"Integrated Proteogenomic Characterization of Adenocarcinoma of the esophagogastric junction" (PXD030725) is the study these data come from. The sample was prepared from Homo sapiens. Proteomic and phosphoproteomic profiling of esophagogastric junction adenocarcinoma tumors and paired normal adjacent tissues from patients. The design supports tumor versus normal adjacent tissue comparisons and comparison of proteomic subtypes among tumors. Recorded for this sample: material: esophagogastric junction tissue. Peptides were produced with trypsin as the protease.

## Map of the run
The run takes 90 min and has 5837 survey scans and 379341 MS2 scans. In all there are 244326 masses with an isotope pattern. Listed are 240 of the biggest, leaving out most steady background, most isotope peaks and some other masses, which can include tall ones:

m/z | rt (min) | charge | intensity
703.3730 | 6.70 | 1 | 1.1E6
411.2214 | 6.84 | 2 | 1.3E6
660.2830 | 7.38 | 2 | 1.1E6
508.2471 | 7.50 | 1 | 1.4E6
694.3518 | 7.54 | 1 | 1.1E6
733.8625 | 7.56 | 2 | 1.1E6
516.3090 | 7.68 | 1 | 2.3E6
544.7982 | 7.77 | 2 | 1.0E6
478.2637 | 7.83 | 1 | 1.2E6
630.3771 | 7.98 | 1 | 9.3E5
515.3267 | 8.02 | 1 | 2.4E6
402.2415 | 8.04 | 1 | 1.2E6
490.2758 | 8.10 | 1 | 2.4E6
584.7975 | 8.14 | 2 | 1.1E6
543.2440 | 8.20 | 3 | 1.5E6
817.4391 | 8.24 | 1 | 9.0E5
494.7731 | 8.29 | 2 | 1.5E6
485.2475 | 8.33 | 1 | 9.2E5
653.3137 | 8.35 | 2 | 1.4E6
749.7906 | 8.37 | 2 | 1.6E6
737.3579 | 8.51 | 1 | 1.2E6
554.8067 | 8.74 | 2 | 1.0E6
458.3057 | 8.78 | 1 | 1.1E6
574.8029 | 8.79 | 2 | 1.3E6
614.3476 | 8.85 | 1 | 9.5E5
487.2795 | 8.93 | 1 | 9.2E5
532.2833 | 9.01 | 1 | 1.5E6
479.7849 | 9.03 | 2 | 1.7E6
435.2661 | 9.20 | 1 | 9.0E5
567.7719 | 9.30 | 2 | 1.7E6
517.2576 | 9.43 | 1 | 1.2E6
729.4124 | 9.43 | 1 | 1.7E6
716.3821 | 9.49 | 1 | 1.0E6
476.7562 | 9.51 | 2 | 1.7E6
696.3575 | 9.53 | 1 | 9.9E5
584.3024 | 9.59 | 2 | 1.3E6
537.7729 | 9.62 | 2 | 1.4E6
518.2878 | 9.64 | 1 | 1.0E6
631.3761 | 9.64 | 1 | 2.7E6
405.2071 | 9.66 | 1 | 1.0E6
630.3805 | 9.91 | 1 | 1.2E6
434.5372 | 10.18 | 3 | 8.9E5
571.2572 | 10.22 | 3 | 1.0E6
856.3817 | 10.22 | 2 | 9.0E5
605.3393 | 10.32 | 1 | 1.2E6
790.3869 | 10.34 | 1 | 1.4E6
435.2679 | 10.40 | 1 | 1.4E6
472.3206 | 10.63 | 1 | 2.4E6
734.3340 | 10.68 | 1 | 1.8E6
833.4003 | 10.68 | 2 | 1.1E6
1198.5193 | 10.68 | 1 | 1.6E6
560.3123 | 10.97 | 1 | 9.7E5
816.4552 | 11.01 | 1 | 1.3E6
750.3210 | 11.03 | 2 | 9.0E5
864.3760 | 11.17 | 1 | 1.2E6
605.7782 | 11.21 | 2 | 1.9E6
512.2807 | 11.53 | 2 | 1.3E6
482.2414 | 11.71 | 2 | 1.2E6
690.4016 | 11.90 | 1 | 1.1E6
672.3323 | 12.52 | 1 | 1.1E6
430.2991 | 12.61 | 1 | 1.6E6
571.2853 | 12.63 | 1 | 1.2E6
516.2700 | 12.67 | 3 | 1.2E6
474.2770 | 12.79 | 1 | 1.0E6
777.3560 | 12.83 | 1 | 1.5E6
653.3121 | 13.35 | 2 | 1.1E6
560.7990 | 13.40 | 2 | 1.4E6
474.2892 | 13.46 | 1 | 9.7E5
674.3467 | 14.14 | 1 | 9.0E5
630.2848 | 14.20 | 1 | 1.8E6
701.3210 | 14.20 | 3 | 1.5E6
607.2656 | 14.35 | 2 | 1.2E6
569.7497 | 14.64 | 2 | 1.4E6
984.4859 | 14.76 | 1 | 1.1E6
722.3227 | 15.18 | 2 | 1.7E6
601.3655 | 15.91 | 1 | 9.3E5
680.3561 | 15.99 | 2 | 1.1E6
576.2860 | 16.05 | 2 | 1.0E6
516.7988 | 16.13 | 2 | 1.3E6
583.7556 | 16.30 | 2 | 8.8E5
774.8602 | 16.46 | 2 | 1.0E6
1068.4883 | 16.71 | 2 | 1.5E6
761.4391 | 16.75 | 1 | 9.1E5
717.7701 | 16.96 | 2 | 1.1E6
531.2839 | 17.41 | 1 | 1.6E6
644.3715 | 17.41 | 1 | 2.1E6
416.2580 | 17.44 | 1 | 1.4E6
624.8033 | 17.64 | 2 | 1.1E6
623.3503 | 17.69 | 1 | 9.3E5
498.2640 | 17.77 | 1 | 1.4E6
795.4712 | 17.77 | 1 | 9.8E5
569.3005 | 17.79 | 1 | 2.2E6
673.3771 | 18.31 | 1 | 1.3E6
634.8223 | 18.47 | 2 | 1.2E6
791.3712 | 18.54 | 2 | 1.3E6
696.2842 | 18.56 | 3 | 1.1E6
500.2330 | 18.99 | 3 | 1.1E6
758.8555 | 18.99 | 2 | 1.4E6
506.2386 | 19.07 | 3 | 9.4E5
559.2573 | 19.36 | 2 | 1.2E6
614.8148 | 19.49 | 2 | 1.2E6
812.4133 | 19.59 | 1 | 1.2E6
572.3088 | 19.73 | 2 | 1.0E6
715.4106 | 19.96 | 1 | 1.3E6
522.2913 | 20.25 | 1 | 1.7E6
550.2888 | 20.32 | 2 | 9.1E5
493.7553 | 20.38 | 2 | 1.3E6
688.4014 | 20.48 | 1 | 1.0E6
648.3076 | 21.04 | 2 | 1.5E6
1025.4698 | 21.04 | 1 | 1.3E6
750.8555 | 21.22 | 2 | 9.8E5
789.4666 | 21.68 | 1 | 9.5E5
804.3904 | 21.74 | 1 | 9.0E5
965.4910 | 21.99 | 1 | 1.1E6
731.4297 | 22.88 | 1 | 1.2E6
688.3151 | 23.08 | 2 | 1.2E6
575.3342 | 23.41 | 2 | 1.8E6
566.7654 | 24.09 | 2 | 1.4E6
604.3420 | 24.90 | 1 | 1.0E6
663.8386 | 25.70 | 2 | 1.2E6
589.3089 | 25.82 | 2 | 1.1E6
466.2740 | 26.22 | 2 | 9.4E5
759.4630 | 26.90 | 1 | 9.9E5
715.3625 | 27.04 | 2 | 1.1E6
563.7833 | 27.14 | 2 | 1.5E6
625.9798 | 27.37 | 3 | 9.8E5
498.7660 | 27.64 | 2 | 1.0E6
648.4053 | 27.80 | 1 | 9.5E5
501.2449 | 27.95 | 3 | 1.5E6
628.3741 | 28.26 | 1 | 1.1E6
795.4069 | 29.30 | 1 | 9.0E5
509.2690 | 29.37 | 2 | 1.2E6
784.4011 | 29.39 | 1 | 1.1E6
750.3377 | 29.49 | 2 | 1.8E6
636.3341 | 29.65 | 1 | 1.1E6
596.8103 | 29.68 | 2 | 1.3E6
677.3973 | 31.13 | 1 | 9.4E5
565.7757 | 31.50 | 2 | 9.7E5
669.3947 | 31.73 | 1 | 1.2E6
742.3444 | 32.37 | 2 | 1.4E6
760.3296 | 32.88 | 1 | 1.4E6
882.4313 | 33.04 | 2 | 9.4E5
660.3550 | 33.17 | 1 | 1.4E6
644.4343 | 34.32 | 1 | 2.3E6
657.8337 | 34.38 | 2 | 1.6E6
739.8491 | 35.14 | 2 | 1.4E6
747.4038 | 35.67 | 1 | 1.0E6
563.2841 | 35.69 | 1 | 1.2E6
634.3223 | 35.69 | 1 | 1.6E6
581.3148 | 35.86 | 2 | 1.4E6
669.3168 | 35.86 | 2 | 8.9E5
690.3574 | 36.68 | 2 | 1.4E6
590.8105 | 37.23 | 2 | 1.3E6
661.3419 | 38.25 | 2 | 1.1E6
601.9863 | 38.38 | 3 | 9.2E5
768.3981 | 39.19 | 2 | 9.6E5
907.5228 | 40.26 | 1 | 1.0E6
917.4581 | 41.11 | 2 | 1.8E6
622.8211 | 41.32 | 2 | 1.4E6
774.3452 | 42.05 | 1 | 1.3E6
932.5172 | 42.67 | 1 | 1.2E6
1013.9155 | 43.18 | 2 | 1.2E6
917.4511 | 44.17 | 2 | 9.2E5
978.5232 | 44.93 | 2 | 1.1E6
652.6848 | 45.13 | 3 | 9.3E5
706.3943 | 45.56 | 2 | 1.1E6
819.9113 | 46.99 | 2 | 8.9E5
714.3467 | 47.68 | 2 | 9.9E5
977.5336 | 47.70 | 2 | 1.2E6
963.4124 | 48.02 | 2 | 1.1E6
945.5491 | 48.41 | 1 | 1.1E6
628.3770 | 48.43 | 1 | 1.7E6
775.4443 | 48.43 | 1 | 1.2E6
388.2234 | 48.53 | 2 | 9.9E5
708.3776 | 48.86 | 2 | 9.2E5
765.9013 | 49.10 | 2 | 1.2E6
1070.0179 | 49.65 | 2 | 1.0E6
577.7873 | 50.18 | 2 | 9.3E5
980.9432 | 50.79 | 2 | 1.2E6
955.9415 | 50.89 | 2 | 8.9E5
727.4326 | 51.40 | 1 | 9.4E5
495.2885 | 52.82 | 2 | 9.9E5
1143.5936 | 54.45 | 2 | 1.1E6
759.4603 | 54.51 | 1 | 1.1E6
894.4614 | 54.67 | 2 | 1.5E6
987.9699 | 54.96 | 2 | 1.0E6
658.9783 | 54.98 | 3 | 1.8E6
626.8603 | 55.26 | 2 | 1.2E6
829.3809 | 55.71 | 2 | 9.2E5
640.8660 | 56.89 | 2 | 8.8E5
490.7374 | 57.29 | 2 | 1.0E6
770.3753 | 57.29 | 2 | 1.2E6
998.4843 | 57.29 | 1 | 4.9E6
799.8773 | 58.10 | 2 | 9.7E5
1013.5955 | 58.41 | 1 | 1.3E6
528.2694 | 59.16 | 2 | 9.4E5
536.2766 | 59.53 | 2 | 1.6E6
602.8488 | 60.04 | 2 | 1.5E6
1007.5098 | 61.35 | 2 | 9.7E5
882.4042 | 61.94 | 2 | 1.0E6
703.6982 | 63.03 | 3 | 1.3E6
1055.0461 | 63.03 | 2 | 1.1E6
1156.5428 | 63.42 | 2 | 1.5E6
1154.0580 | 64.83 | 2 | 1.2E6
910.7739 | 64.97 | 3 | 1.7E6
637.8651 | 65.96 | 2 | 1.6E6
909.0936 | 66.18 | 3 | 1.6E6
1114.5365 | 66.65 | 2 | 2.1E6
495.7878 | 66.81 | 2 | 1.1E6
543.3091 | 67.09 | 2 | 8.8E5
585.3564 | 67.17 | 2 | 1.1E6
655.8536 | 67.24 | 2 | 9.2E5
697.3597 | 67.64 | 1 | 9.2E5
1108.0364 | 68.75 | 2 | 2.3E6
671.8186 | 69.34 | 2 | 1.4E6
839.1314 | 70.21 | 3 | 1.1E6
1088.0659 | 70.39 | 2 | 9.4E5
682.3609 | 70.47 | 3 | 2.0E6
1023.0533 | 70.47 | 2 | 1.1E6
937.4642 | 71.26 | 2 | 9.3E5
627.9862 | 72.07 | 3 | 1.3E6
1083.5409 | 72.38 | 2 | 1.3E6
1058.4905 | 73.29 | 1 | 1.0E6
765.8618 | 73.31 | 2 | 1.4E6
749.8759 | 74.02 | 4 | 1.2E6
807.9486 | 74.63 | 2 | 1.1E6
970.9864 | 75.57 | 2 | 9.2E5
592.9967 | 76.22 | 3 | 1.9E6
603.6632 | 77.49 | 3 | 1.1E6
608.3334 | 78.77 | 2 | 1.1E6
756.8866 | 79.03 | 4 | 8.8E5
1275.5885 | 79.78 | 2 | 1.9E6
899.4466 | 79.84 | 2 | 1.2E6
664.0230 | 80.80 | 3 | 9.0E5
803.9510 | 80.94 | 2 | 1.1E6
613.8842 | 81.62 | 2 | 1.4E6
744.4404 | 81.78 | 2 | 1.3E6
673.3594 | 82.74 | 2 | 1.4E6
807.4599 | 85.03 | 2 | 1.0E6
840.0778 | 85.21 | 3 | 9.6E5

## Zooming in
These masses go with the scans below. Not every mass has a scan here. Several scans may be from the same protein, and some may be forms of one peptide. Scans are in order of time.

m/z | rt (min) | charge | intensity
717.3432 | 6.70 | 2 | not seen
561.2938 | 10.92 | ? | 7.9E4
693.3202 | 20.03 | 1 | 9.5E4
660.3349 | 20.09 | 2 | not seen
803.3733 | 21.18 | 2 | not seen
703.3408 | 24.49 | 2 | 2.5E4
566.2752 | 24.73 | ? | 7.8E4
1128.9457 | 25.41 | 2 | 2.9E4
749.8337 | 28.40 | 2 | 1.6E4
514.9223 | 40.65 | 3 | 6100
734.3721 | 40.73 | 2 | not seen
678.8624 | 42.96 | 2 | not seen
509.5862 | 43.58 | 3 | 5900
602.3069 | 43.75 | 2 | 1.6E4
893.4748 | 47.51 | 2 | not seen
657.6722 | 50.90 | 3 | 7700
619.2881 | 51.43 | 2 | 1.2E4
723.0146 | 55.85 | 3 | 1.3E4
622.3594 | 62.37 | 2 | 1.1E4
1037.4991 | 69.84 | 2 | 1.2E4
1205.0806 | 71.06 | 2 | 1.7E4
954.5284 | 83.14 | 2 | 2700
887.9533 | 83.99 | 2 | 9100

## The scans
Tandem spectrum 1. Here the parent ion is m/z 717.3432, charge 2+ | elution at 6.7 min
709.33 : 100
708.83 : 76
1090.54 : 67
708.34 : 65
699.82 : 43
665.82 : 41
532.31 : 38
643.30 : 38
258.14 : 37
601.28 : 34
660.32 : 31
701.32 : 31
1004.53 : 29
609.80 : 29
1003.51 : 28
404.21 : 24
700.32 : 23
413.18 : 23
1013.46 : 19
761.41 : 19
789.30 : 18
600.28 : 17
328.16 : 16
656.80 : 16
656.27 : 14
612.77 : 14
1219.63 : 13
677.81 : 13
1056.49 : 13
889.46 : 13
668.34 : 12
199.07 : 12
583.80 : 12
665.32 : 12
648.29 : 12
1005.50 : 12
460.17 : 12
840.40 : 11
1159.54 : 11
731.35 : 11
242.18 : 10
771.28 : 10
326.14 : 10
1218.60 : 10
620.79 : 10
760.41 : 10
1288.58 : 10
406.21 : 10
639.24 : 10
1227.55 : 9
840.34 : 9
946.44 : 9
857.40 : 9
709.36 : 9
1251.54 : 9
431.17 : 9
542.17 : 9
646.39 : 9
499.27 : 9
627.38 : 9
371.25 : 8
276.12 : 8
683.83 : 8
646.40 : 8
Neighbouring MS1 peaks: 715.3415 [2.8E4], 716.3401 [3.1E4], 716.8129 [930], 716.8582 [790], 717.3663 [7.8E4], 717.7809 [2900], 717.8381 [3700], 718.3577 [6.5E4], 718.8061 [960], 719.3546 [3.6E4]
Fragment matches:
404.21  y3 +QEK
532.31  y4 +K
760.41  y6 +DL
889.46  y7 +E
1003.51  y8 +N
1090.54  y9 +S
1218.60  y10 +Q
609.80  y10²⁺
660.32  y11²⁺ +T
789.30  b7
258.14  y2-H2O
627.38  y5-H2O
601.28  y10-NH3²⁺
199.07  b2-NH3
326.14  b3-H2O
413.18  b4-H2O
656.27  b6-H2O
771.28  b7-H2O
1013.46  b9-NH3
708.34  precursor-H2O²⁺
708.83  precursor-NH3²⁺
242.18  int. LK
709.33  precursor-NH3²⁺ isotope
1004.53  y8 isotope
Best hit: NTQSNEDLKQEK - 99%

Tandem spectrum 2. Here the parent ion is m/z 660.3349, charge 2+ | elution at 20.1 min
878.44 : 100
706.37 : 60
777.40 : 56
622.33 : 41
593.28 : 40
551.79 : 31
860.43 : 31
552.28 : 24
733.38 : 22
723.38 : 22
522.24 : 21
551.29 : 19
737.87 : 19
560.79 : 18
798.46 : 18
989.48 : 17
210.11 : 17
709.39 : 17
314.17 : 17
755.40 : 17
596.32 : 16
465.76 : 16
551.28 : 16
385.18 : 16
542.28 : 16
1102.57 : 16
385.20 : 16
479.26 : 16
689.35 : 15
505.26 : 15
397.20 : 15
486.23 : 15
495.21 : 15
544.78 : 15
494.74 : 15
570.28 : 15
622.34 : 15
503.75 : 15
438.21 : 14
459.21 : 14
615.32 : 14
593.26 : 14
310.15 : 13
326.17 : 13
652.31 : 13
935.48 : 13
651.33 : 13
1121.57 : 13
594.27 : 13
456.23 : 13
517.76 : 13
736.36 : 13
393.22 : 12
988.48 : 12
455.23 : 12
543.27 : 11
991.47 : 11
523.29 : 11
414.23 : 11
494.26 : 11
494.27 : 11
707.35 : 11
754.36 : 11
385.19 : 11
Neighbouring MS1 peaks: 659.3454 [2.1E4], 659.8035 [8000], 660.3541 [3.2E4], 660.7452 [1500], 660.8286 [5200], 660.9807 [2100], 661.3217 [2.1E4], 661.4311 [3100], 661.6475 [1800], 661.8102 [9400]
Fragment matches:
385.19  y3 +TQH
522.24  y4 +H
593.28  y5 +A
706.37  y6 +L
777.40  y7 +A
878.44  y8 +T
503.75  y9²⁺ +Q
314.17  b3 +AEL
543.27  b5 +QT
935.48  b9
860.43  y8-H2O
988.48  y9-H2O
989.48  y9-NH3
494.74  y9-H2O²⁺
1102.57  y10-NH3
551.29  y10-H2O²⁺
551.79  y10-NH3²⁺
709.39  b7-H2O
651.33  precursor-H2O²⁺
414.23  int. LQTA
438.21  int. AHTQ
Best hit: AELQTALAHTQH - 99%

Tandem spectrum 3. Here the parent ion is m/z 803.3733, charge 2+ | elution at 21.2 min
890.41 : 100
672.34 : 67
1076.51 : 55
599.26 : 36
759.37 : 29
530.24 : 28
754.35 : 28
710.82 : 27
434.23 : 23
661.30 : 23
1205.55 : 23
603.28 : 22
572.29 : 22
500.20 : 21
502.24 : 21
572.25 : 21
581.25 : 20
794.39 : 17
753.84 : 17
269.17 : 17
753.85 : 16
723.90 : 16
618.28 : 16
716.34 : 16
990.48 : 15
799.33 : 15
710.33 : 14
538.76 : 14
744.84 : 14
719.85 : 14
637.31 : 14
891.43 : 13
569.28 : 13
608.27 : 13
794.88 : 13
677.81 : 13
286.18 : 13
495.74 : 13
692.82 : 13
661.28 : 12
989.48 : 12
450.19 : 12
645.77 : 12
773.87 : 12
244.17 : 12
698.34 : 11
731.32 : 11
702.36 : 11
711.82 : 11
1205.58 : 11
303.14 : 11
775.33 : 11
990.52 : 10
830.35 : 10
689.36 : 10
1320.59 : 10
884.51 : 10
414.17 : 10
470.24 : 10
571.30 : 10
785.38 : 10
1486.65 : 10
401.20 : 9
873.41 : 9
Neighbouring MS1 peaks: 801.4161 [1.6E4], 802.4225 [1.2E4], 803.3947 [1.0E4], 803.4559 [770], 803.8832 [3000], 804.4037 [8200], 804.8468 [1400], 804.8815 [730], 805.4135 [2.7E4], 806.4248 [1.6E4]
Fragment matches:
434.23  y4
571.30  y5 +H
672.34  y6 +T
759.37  y7 +S
890.41  y8 +M
989.48  y9 +V
1076.51  y10 +S
538.76  y10²⁺
1205.55  y11 +E
603.28  y11²⁺
1320.59  y12 +D
710.33  y13²⁺ +V
753.84  y14²⁺ +S
286.18  b3 +VSV
401.20  b4 +D
530.24  b5 +E
716.34  b7 +SV
744.84  y14-H2O²⁺
599.26  b6-H2O
698.34  b7-H2O
754.35  y14²⁺ isotope
Best hit: VSVDESVMSTHSTAR - 99%

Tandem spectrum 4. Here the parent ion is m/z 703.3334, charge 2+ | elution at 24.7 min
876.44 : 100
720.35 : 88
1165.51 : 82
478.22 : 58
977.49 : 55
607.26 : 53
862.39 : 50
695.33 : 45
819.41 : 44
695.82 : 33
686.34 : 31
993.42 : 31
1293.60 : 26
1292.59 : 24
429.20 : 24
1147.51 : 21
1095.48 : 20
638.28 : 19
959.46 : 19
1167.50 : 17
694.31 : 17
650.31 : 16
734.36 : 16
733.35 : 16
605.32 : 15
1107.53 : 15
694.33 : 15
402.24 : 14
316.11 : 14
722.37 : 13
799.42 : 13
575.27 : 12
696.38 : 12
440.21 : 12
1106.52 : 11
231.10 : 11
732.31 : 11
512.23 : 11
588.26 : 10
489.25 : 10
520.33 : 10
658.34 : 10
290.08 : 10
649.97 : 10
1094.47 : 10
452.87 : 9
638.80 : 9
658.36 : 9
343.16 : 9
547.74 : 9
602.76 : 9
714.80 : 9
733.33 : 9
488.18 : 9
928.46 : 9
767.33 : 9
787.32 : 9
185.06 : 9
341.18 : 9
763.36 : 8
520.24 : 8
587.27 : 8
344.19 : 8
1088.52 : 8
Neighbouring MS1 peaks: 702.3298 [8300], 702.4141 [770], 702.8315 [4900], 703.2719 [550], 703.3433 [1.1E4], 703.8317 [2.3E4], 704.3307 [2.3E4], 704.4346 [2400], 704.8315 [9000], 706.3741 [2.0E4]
Fragment matches:
478.22  y4
607.26  y5 +E
720.35  y6 +I
819.41  y7 +V
876.44  y8 +G
977.49  y9 +T
489.25  y9²⁺
1106.52  y10 +E
1292.59  y12 +GE
429.20  b4
587.27  b6 +TG
686.34  b7 +V
799.42  b8 +I
928.46  b9 +E
1088.52  y10-H2O
638.28  y12-NH3²⁺
512.23  b5-H2O
658.34  a7
694.33  precursor-H2O²⁺
231.10  int. ET
1107.53  y10 isotope
1293.60  y12 isotope
Best hit: IGEETGVIETSDR - 99%
Likely also present: LQATMETDDNIR [z=2] - y3 402.24, y7 862.39, y8 993.42, y9 1094.47, y10 1165.51

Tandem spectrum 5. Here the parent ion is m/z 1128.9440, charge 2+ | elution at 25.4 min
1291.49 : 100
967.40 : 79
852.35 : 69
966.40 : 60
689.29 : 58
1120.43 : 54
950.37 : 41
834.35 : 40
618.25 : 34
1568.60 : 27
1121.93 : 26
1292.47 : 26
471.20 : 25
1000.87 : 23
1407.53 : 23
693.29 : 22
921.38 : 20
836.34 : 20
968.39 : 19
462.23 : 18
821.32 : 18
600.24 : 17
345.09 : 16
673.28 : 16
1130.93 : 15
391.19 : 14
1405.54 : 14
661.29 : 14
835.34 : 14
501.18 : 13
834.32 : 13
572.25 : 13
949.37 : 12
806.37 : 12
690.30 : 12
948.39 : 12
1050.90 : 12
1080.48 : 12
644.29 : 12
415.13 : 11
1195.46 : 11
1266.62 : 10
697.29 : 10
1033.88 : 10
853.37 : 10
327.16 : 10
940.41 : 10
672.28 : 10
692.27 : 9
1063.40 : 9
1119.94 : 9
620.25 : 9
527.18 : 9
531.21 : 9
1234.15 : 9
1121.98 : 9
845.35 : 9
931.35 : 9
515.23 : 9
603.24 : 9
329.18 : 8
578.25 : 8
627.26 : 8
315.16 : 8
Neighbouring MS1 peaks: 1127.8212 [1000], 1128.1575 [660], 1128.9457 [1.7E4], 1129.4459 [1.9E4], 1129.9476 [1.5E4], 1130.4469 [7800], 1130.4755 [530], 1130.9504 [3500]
Fragment matches:
391.19  y3 +ESR
462.23  y4 +A
692.27  y6 +DD
821.32  y7 +E
950.37  y8 +E
1291.49  y11 +PDE
1405.54  y12 +N
1568.60  y13 +Y
618.25  b6
689.29  b7 +A
852.35  b8 +Y
966.40  b9 +N
471.20  b5-H2O
600.24  b6-H2O
834.35  b8-H2O
948.39  b9-H2O
949.37  b9-NH3
661.29  a7
1119.94  precursor-H2O²⁺
1120.43  precursor-NH3²⁺
Best hit: ASVC[Carbamidomethyl]AEAYNPDEEEDDAESR - 90%

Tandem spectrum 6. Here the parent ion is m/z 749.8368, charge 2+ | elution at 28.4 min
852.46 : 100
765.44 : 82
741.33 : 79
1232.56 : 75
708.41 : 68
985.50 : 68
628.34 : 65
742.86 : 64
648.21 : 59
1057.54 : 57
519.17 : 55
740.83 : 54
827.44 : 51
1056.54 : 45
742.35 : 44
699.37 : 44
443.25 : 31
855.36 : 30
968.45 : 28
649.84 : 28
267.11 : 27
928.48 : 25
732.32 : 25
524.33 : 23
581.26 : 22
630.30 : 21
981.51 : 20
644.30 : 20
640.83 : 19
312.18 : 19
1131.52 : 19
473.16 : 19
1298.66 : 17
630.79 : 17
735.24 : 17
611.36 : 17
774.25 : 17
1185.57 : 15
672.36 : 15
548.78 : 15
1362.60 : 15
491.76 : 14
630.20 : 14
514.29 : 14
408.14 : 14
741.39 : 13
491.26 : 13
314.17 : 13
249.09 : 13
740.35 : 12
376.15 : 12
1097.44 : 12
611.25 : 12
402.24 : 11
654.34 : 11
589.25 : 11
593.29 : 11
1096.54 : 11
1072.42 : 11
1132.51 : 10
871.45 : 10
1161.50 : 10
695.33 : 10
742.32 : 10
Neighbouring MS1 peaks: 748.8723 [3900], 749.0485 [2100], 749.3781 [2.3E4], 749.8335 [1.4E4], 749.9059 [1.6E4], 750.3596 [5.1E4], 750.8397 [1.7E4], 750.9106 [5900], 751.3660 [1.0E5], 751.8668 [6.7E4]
Fragment matches:
695.33  y5
855.36  y6 +C[Carbamidomethyl]
968.45  y7 +L
1131.52  y8 +Y
1232.56  y9 +T
267.11  b2 +HE
644.30  b5 +TYL
249.09  b2-H2O
589.25  b9-H2O²⁺
740.83  precursor-H2O²⁺
741.33  precursor-NH3²⁺
Best hit: HETYLC[Carbamidomethyl]YEVER - 99%

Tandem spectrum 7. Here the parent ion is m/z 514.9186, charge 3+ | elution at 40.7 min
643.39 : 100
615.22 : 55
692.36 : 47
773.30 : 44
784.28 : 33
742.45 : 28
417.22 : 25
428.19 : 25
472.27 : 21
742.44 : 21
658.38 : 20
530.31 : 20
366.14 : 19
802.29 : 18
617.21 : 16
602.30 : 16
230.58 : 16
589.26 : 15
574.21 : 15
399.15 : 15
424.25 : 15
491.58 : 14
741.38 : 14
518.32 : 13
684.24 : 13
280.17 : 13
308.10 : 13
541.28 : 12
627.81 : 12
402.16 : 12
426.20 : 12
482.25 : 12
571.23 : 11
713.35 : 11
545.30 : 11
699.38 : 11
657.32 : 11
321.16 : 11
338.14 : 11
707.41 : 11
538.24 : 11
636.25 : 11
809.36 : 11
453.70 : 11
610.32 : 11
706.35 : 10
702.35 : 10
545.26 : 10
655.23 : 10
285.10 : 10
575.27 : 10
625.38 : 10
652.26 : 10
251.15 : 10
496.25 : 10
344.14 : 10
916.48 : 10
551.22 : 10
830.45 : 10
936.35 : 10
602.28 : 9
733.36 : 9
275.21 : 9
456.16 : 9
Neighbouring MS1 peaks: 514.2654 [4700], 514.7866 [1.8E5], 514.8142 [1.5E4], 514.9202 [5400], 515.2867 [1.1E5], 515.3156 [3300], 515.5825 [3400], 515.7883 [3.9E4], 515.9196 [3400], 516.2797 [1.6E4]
Fragment matches:
417.22  y3 +NQR
643.39  y5 +LL
742.45  y6 +V
285.10  b2 +M[Oxidation]H
399.15  b3 +N
615.22  b5 +DT
551.22  b5-CH4SO
Best hit: M[Oxidation]HNDTWVLLNQR - 99%

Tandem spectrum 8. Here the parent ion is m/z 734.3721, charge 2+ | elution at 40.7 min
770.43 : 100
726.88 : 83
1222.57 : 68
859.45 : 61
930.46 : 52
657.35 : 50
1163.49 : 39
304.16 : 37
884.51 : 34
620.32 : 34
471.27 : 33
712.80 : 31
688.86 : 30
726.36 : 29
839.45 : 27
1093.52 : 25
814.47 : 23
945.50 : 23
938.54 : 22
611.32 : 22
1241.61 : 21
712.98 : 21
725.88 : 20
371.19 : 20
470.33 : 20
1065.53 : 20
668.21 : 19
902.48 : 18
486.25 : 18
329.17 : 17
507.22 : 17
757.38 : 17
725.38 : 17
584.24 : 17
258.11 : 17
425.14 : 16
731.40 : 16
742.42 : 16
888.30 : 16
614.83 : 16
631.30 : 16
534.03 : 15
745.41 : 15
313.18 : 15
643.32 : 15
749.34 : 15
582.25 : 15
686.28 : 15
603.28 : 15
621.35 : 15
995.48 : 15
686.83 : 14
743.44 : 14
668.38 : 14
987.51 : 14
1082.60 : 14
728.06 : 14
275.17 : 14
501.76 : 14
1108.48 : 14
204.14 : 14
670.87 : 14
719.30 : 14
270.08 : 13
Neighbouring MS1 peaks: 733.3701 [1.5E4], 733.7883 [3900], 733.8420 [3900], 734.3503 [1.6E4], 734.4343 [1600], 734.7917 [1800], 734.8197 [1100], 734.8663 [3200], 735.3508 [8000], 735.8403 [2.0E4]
Fragment matches:
471.27  b4
657.35  b5 +W
329.17  b5²⁺
770.43  b6 +L
930.46  b7 +C[Carbamidomethyl]
1093.52  b8 +Y
1222.57  b9 +E
603.28  b9-NH3²⁺
1065.53  a8
Best hit: RNTVWLC[Carbamidomethyl]YEVK - 99%

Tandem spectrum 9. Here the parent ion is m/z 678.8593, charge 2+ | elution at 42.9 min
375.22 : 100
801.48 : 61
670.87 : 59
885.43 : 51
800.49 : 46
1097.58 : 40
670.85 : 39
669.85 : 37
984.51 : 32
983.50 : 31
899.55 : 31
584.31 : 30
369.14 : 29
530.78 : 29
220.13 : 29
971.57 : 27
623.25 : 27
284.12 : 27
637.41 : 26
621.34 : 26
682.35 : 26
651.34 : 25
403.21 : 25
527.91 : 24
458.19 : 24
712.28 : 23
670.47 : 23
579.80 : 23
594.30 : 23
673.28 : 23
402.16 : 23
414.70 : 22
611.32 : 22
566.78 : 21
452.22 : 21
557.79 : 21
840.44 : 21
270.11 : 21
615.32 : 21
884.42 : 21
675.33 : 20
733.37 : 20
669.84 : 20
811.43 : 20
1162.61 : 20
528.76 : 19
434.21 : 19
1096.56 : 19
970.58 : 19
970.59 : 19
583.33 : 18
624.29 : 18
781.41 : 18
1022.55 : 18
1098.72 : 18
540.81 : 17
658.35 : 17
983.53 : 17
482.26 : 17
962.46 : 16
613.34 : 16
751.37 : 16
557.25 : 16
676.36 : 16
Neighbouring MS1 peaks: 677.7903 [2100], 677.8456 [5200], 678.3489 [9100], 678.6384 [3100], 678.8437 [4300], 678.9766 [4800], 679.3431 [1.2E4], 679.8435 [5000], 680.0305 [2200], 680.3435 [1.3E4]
Fragment matches:
637.41  y5
800.49  y6 +Y
899.55  y7 +V
970.58  y8 +A
458.19  b4
557.25  b5 +V
369.14  b3-H2O
669.85  precursor-H2O²⁺
Best hit: EEQAVYHLLVR - 90%

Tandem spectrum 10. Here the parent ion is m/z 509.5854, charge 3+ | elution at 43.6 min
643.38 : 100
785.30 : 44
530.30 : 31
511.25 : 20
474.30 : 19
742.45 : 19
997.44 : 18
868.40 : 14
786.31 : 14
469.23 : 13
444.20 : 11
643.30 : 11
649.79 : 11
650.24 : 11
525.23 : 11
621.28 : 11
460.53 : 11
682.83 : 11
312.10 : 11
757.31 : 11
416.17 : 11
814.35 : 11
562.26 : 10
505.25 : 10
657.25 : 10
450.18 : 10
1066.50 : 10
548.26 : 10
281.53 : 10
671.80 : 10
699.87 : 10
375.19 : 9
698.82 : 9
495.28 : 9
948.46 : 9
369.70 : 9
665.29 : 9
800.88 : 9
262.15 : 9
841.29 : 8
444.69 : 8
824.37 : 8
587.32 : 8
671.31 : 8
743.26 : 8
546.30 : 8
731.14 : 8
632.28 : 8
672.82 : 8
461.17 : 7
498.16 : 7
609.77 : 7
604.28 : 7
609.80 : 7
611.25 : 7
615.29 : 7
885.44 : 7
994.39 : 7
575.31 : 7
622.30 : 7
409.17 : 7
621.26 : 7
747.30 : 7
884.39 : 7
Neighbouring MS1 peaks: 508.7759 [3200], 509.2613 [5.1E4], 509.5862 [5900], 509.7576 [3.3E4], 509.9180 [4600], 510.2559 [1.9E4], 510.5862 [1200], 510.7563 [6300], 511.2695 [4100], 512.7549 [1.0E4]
Fragment matches:
530.30  y4
643.38  y5 +L
742.45  y6 +V
785.30  b6
997.44  b8 +VL
604.28  b10-NH3²⁺
757.31  a6
Best hit: MHNDTWVLLNQR - 90%

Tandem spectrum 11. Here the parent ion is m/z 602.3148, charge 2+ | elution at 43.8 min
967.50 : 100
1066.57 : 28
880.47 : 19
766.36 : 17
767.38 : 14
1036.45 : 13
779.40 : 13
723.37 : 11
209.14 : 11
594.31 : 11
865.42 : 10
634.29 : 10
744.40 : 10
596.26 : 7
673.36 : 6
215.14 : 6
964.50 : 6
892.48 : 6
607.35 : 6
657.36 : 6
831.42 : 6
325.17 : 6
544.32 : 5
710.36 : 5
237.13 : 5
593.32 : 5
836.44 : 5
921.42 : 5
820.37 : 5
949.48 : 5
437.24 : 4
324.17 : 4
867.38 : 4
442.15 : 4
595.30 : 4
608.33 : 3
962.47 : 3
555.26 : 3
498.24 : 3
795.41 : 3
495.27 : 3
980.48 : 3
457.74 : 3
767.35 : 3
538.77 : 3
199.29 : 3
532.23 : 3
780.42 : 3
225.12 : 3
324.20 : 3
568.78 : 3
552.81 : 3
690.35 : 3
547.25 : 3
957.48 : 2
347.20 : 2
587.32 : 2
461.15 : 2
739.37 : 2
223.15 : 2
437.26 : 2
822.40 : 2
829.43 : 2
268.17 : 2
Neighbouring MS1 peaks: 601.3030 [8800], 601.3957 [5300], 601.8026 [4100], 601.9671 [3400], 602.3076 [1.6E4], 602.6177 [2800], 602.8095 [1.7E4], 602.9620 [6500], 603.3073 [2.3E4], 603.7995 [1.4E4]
Fragment matches:
347.20  y3 +TAR
607.35  y5 +IF
767.38  y6 +C[Carbamidomethyl]
880.47  y7 +L
967.50  y8 +S
1066.57  y9 +V
237.13  b2 +HV
324.17  b3 +S
437.24  b4 +L
710.36  b6 +C[Carbamidomethyl]I
949.48  y8-H2O
209.14  a2
593.32  precursor-H2O²⁺
Best hit: HVSLC[Carbamidomethyl]IFTAR - 99%

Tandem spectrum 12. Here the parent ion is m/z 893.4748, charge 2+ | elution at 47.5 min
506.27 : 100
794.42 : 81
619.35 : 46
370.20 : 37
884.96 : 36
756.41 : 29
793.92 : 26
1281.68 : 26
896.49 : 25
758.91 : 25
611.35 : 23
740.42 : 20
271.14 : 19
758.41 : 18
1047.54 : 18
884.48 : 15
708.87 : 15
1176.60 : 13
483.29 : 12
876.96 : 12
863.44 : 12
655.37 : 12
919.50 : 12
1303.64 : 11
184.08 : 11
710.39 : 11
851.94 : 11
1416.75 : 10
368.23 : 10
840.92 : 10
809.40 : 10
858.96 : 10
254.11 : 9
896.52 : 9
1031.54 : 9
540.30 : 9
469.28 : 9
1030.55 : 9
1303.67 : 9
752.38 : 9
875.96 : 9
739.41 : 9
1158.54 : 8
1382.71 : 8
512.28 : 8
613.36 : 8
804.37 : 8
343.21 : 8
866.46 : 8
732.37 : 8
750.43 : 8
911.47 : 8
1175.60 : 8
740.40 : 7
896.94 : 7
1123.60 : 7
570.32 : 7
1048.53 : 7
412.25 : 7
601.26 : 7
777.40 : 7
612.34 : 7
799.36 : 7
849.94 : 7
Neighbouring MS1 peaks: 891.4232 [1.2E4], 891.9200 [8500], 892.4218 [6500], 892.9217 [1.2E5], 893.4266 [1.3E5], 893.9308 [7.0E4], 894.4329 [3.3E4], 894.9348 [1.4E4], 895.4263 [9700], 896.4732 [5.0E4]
Fragment matches:
506.27  y4
619.35  y5 +L
756.41  y6 +H
884.48  y7 +Q
1047.54  y8 +Y
1175.60  y9 +Q
1303.64  y10 +Q
1416.75  y11 +L
708.87  y11²⁺
758.41  y12²⁺ +V
793.92  y13²⁺ +A
271.14  b3 +AQA
370.20  b4 +V
483.29  b5 +L
611.35  b6 +Q
739.41  b7 +Q
1030.55  b9 +YQ
866.46  y7-H2O
254.11  b3-NH3
884.96  precursor-NH3²⁺
758.91  y12²⁺ isotope
Best hit: AQAVLQQYQHLPSFR - 99%

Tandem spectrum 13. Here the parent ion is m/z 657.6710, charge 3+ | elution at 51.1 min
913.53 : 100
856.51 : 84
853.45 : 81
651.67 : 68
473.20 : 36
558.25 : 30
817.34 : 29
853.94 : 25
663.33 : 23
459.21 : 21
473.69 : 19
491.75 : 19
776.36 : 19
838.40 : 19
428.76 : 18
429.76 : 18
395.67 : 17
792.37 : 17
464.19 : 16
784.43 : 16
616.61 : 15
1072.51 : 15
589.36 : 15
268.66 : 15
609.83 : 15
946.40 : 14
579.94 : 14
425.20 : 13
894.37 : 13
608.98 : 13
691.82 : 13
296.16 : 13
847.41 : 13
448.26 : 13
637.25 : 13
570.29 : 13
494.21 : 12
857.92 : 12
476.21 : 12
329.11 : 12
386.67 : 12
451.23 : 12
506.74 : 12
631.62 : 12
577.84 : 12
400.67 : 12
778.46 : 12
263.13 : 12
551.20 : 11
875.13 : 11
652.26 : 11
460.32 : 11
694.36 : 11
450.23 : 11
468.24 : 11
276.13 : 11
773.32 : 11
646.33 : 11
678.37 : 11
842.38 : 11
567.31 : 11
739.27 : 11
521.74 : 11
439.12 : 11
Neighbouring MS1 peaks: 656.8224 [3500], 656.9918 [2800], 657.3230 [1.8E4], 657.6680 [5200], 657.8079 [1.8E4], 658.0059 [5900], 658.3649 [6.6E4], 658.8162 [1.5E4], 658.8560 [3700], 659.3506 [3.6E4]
Fragment matches:
460.32  y4
589.36  y5 +E
856.51  y8 +PLG
428.76  y8²⁺
913.53  y9 +G
577.84  y11²⁺ +QI
784.43  y14²⁺ +EHF
817.34  b6
473.20  b7²⁺ +Q
558.25  b9²⁺ +IG
663.33  b11²⁺ +PL
691.82  b12²⁺ +G
448.26  y9-H2O²⁺
652.26  b5-H2O
464.19  b7-H2O²⁺
847.41  b15-H2O²⁺
651.67  precursor-H2O³⁺
276.13  int. FQ
Best hit: EHHEHFQIGPLGEISLK - 99%

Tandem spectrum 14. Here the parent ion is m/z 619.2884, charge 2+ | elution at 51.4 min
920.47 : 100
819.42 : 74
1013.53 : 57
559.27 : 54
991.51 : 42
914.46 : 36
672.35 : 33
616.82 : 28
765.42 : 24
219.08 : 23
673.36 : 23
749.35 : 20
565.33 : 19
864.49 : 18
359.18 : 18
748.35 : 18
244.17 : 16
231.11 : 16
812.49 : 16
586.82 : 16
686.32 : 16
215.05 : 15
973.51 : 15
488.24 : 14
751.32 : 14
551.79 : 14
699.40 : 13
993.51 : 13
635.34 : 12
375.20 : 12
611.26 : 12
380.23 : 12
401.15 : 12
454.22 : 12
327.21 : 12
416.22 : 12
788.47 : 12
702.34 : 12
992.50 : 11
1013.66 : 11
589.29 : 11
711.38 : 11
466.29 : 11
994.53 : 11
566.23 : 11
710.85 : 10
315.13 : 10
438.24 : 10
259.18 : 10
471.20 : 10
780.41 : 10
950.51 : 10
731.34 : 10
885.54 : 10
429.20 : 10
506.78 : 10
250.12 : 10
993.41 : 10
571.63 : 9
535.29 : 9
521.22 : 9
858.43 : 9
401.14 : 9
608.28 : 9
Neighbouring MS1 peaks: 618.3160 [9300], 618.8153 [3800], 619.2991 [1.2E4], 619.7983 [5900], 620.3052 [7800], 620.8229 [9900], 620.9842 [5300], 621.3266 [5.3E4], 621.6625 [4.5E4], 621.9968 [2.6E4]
Fragment matches:
244.17  y2 +PK
488.24  y4 +ED
559.27  y5 +A
672.35  y6 +L
819.42  y7 +F
920.47  y8 +T
991.51  y9 +A
566.23  b5
973.51  y9-H2O
401.15  b4-H2O
219.08  a2
429.20  int. LAED
Best hit: DMATFLAEDPK - 99%

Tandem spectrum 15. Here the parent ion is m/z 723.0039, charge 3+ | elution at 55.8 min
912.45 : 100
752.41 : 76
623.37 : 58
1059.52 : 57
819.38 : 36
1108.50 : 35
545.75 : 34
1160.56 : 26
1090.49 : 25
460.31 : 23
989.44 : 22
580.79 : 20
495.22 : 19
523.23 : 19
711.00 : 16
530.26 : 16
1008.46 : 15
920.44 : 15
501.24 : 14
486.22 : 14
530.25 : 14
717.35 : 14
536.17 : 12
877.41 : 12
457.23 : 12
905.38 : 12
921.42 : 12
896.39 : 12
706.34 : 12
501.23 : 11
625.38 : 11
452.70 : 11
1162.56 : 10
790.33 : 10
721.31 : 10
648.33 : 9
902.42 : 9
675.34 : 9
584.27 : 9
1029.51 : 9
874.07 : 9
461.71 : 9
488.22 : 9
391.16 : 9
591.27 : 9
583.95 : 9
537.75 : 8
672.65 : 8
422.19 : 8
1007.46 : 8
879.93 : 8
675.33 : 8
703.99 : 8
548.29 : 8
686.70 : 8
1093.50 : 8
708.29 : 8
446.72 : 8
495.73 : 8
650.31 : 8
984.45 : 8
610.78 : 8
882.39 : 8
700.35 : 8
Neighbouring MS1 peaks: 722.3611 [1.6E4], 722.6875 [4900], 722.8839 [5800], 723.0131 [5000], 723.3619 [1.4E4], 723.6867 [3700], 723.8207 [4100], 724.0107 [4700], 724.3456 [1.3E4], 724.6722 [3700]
Fragment matches:
460.31  y4
623.37  y5 +Y
752.41  y6 +E
912.45  y7 +C[Carbamidomethyl]
1059.52  y8 +F
530.26  y8²⁺
1160.56  y9 +T
580.79  y9²⁺
902.42  y15²⁺
501.24  b4
819.38  b7 +FGN
1007.46  b9 +TS
1108.50  b10 +T
989.44  b9-H2O
495.22  b9-H2O²⁺
1090.49  b10-H2O
545.75  b10-H2O²⁺
Best hit: SIYHFGNTSTFC[Carbamidomethyl]EYTVIK - 99%

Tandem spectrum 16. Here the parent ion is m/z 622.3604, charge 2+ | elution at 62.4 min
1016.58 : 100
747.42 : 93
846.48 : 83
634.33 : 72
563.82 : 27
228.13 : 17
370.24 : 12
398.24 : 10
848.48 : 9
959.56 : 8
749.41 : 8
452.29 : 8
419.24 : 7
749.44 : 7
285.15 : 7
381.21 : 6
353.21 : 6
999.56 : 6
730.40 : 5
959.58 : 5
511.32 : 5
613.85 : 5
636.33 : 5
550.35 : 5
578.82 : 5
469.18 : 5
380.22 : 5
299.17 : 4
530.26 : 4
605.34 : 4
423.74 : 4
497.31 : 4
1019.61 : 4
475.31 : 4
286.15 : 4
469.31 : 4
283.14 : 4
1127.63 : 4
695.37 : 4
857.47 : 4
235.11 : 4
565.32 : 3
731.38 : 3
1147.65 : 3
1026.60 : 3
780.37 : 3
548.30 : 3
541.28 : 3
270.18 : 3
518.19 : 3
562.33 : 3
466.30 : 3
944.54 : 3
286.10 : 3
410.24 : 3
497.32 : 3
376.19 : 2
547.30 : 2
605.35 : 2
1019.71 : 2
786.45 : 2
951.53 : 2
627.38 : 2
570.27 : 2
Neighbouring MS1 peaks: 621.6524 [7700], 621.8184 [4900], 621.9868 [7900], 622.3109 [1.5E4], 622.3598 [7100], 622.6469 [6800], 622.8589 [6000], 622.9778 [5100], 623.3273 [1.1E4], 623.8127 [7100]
Fragment matches:
419.24  y3 +MLR
547.30  y4 +Q
634.33  y5 +S
747.42  y6 +I
846.48  y7 +V
423.74  y7²⁺
959.58  y8 +L
1016.58  y9 +G
228.13  b2 +VQ
285.15  b3 +G
398.24  b4 +L
497.31  b5 +V
730.40  y6-NH3
999.56  y9-NH3
1127.63  y10-NH3
563.82  y10-H2O²⁺
380.22  b4-H2O
381.21  b4-NH3
370.24  a4
469.31  a5
613.85  precursor-NH3²⁺
Best hit: VQGLVISQMLR - 99%

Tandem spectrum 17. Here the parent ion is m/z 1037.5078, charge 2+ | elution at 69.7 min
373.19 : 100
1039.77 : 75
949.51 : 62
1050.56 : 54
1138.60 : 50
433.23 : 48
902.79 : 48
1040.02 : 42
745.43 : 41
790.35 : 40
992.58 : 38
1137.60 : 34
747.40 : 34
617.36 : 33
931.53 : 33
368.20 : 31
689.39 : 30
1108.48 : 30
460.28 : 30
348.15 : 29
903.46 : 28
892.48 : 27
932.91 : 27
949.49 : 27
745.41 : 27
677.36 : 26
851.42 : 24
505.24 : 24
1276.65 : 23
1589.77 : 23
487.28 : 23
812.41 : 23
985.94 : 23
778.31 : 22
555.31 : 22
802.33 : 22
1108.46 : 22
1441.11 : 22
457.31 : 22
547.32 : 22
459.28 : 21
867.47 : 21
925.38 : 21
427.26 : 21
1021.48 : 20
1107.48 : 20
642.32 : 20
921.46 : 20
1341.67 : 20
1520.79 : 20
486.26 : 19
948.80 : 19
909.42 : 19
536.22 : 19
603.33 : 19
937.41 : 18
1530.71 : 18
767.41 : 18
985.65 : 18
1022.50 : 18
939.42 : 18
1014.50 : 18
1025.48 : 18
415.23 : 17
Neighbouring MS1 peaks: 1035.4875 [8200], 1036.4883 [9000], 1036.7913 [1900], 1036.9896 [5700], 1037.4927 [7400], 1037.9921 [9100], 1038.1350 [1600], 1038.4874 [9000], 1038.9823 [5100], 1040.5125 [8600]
Fragment matches:
433.23  y4
617.36  y6 +AI
745.41  y8 +GA
892.48  y9 +F
949.51  y10 +G
1050.56  y11 +T
1137.60  y12 +S
1341.67  y14 +GF
851.42  y17²⁺ +ISC[Carbamidomethyl]
373.19  b3 +VC[Carbamidomethyl]L
486.26  b4 +I
790.35  b7 +SC[Carbamidomethyl]G
937.41  b8 +F
415.23  y4-H2O
1107.48  b10-H2O
Best hit: VC[Carbamidomethyl]LISC[Carbamidomethyl]GFSTGFGAAINTAK - 99%

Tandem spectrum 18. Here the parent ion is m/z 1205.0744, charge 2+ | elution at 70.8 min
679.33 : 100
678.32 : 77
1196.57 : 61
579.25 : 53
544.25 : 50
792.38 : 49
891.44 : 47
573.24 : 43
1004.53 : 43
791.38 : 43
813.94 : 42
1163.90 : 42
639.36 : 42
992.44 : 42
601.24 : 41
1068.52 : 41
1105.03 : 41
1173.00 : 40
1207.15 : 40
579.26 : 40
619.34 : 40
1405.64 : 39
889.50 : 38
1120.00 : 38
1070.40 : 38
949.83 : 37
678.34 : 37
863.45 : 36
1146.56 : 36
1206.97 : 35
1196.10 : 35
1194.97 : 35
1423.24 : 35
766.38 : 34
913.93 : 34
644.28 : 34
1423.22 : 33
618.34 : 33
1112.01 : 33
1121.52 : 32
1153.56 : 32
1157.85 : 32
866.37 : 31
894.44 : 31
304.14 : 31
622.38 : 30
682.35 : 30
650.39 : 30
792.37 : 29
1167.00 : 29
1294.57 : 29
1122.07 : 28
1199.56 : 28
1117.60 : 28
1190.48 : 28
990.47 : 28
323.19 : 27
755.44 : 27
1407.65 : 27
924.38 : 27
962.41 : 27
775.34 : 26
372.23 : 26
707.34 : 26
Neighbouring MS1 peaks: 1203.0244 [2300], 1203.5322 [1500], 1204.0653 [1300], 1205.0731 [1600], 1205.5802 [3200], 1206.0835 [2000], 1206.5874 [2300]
Fragment matches:
618.34  y5
1405.64  y12
579.26  b5
678.32  b6 +V
792.37  b7 +N
891.44  b8 +V
1004.53  b9 +I
1117.60  b10 +L
775.34  b7-NH3
863.45  a8
1196.57  precursor-NH3²⁺
Best hit: VAFC[Carbamidomethyl]TVNVILTDDNDNAPQFR - 90%

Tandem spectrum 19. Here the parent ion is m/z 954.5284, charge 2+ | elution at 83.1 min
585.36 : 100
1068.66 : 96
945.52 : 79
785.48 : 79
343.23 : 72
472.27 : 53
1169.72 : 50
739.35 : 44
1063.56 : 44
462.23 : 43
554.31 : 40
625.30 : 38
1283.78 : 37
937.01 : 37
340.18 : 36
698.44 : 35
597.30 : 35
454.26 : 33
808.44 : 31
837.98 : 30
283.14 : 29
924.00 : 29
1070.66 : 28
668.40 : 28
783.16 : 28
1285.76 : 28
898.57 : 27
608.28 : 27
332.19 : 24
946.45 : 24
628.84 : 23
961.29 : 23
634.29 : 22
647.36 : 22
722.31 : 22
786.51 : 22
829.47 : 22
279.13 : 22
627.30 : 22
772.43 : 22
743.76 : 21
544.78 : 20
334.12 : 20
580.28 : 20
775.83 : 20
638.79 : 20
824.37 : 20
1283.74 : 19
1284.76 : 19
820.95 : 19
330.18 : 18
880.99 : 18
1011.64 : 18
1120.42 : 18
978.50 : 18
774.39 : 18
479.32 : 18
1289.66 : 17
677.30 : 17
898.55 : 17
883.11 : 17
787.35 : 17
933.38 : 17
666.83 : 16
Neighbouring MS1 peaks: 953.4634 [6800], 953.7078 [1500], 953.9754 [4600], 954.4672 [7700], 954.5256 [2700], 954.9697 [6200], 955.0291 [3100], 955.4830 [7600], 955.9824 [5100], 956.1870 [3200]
Fragment matches:
343.23  y3 +PVK
472.27  y4 +E
585.36  y5 +L
698.44  y6 +I
785.48  y7 +S
898.57  y8 +I
1011.64  y9 +L
1068.66  y10 +G
1169.72  y11 +T
1283.78  y12 +N
880.99  y16²⁺
462.23  b4
625.30  b5 +Y
739.35  b6 +N
454.26  y4-H2O
772.43  y14-NH3²⁺
330.18  b3-H2O
608.28  b5-NH3
722.31  b6-NH3
597.30  a5
945.52  precursor-H2O²⁺
Best hit: FSLNYNTGLISILEPVK - 99%

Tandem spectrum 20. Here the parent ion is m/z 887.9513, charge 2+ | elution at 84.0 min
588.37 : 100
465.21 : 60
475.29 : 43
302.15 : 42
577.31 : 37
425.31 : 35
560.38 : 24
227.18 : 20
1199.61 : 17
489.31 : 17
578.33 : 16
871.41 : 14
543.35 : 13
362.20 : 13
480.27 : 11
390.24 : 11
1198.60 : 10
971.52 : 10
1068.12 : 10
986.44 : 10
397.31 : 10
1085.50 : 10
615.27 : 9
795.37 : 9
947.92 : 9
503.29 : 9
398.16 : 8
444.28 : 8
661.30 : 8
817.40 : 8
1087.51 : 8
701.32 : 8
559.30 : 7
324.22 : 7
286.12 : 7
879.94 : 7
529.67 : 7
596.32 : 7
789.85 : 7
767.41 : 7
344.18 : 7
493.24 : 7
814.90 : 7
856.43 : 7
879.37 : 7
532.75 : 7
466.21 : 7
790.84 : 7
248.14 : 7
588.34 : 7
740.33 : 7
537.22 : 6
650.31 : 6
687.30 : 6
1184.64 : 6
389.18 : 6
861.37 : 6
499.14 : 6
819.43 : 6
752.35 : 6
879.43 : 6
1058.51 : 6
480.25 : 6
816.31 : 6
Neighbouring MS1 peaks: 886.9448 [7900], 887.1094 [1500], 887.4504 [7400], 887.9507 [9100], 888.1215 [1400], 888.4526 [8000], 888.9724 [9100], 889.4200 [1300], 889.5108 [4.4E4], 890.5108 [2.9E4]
Fragment matches:
480.27  y3 +FWK
577.31  y4 +P
819.43  y13²⁺
871.41  b7
986.44  b8 +D
1085.50  b9 +V
1198.60  b10 +I
814.90  b13²⁺ +PFW
559.30  y4-H2O
740.33  b6-H2O
879.43  precursor-NH3²⁺
Best hit: HAELC[Carbamidomethyl]FLDVIPFWK - 90%

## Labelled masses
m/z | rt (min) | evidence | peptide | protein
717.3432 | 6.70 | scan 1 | NTQSNEDLKQEK | GOLGA2
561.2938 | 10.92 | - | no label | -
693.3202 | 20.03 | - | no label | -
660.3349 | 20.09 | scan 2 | AELQTALAHTQH | GOLGA2
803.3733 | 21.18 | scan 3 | VSVDESVMSTHSTAR | FAT1
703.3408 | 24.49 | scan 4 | IGEETGVIETSDR | FAT1
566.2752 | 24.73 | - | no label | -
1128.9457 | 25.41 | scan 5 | ASVC[Carbamidomethyl]AEAYNPDEEEDDAESR | PRKAR2B
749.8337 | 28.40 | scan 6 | HETYLC[Carbamidomethyl]YEVER | APOBEC3G
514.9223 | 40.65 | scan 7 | M[Oxidation]HNDTWVLLNQR | APOBEC3G
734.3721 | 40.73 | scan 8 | RNTVWLC[Carbamidomethyl]YEVK | APOBEC3G (or a close relative)
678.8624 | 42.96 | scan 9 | EEQAVYHLLVR | FAT1
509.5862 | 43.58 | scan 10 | MHNDTWVLLNQR | APOBEC3G
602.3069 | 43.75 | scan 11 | HVSLC[Carbamidomethyl]IFTAR | APOBEC3G
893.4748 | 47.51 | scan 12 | AQAVLQQYQHLPSFR | VPS51
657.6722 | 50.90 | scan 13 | EHHEHFQIGPLGEISLK | FAT1
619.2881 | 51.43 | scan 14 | DMATFLAEDPK | APOBEC3G
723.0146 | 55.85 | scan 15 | SIYHFGNTSTFC[Carbamidomethyl]EYTVIK | ADH6
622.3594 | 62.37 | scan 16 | VQGLVISQMLR | VPS51
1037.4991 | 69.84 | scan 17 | VC[Carbamidomethyl]LISC[Carbamidomethyl]GFSTGFGAAINTAK | ADH6
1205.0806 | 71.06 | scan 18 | VAFC[Carbamidomethyl]TVNVILTDDNDNAPQFR | FAT1
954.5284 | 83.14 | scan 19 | FSLNYNTGLISILEPVK | FAT1
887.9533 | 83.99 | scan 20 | HAELC[Carbamidomethyl]FLDVIPFWK | APOBEC3G

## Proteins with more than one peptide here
- Scans 1 and 2: 2 peptides of Golgin subfamily A member 2 (GOLGA2, Q08379). These scans cover residues 231-242 and 303-314 of its 1002 residues.
- Scans 3, 4, 9, 13, 18 and 19: 6 peptides of Protocadherin Fat 1 (FAT1, Q14517). These scans cover residues 411-427, 1084-1096, 2122-2138, 2577-2597, 3088-3098 and 3752-3766 of its 4588 residues.
- Scans 6, 7, 8, 10, 11, 14 and 20: 6 peptides of DNA dC->dU-editing enzyme APOBEC-3G (APOBEC3G, Q9HC16). These scans cover residues 30-40, 103-113, 216-238, 257-270 and 304-313 of its 384 residues. 1 of the peptides could also come from a close relative.
- Scans 12 and 16: 2 peptides of Vacuolar protein sorting-associated protein 51 homolog (VPS51, Q9UID3). These scans cover residues 206-220 and 582-592 of its 782 residues.
- Scans 15 and 17: 2 peptides of Alcohol dehydrogenase 6 (ADH6, P28332). These scans cover residues 137-154 and 170-189 of its 368 residues.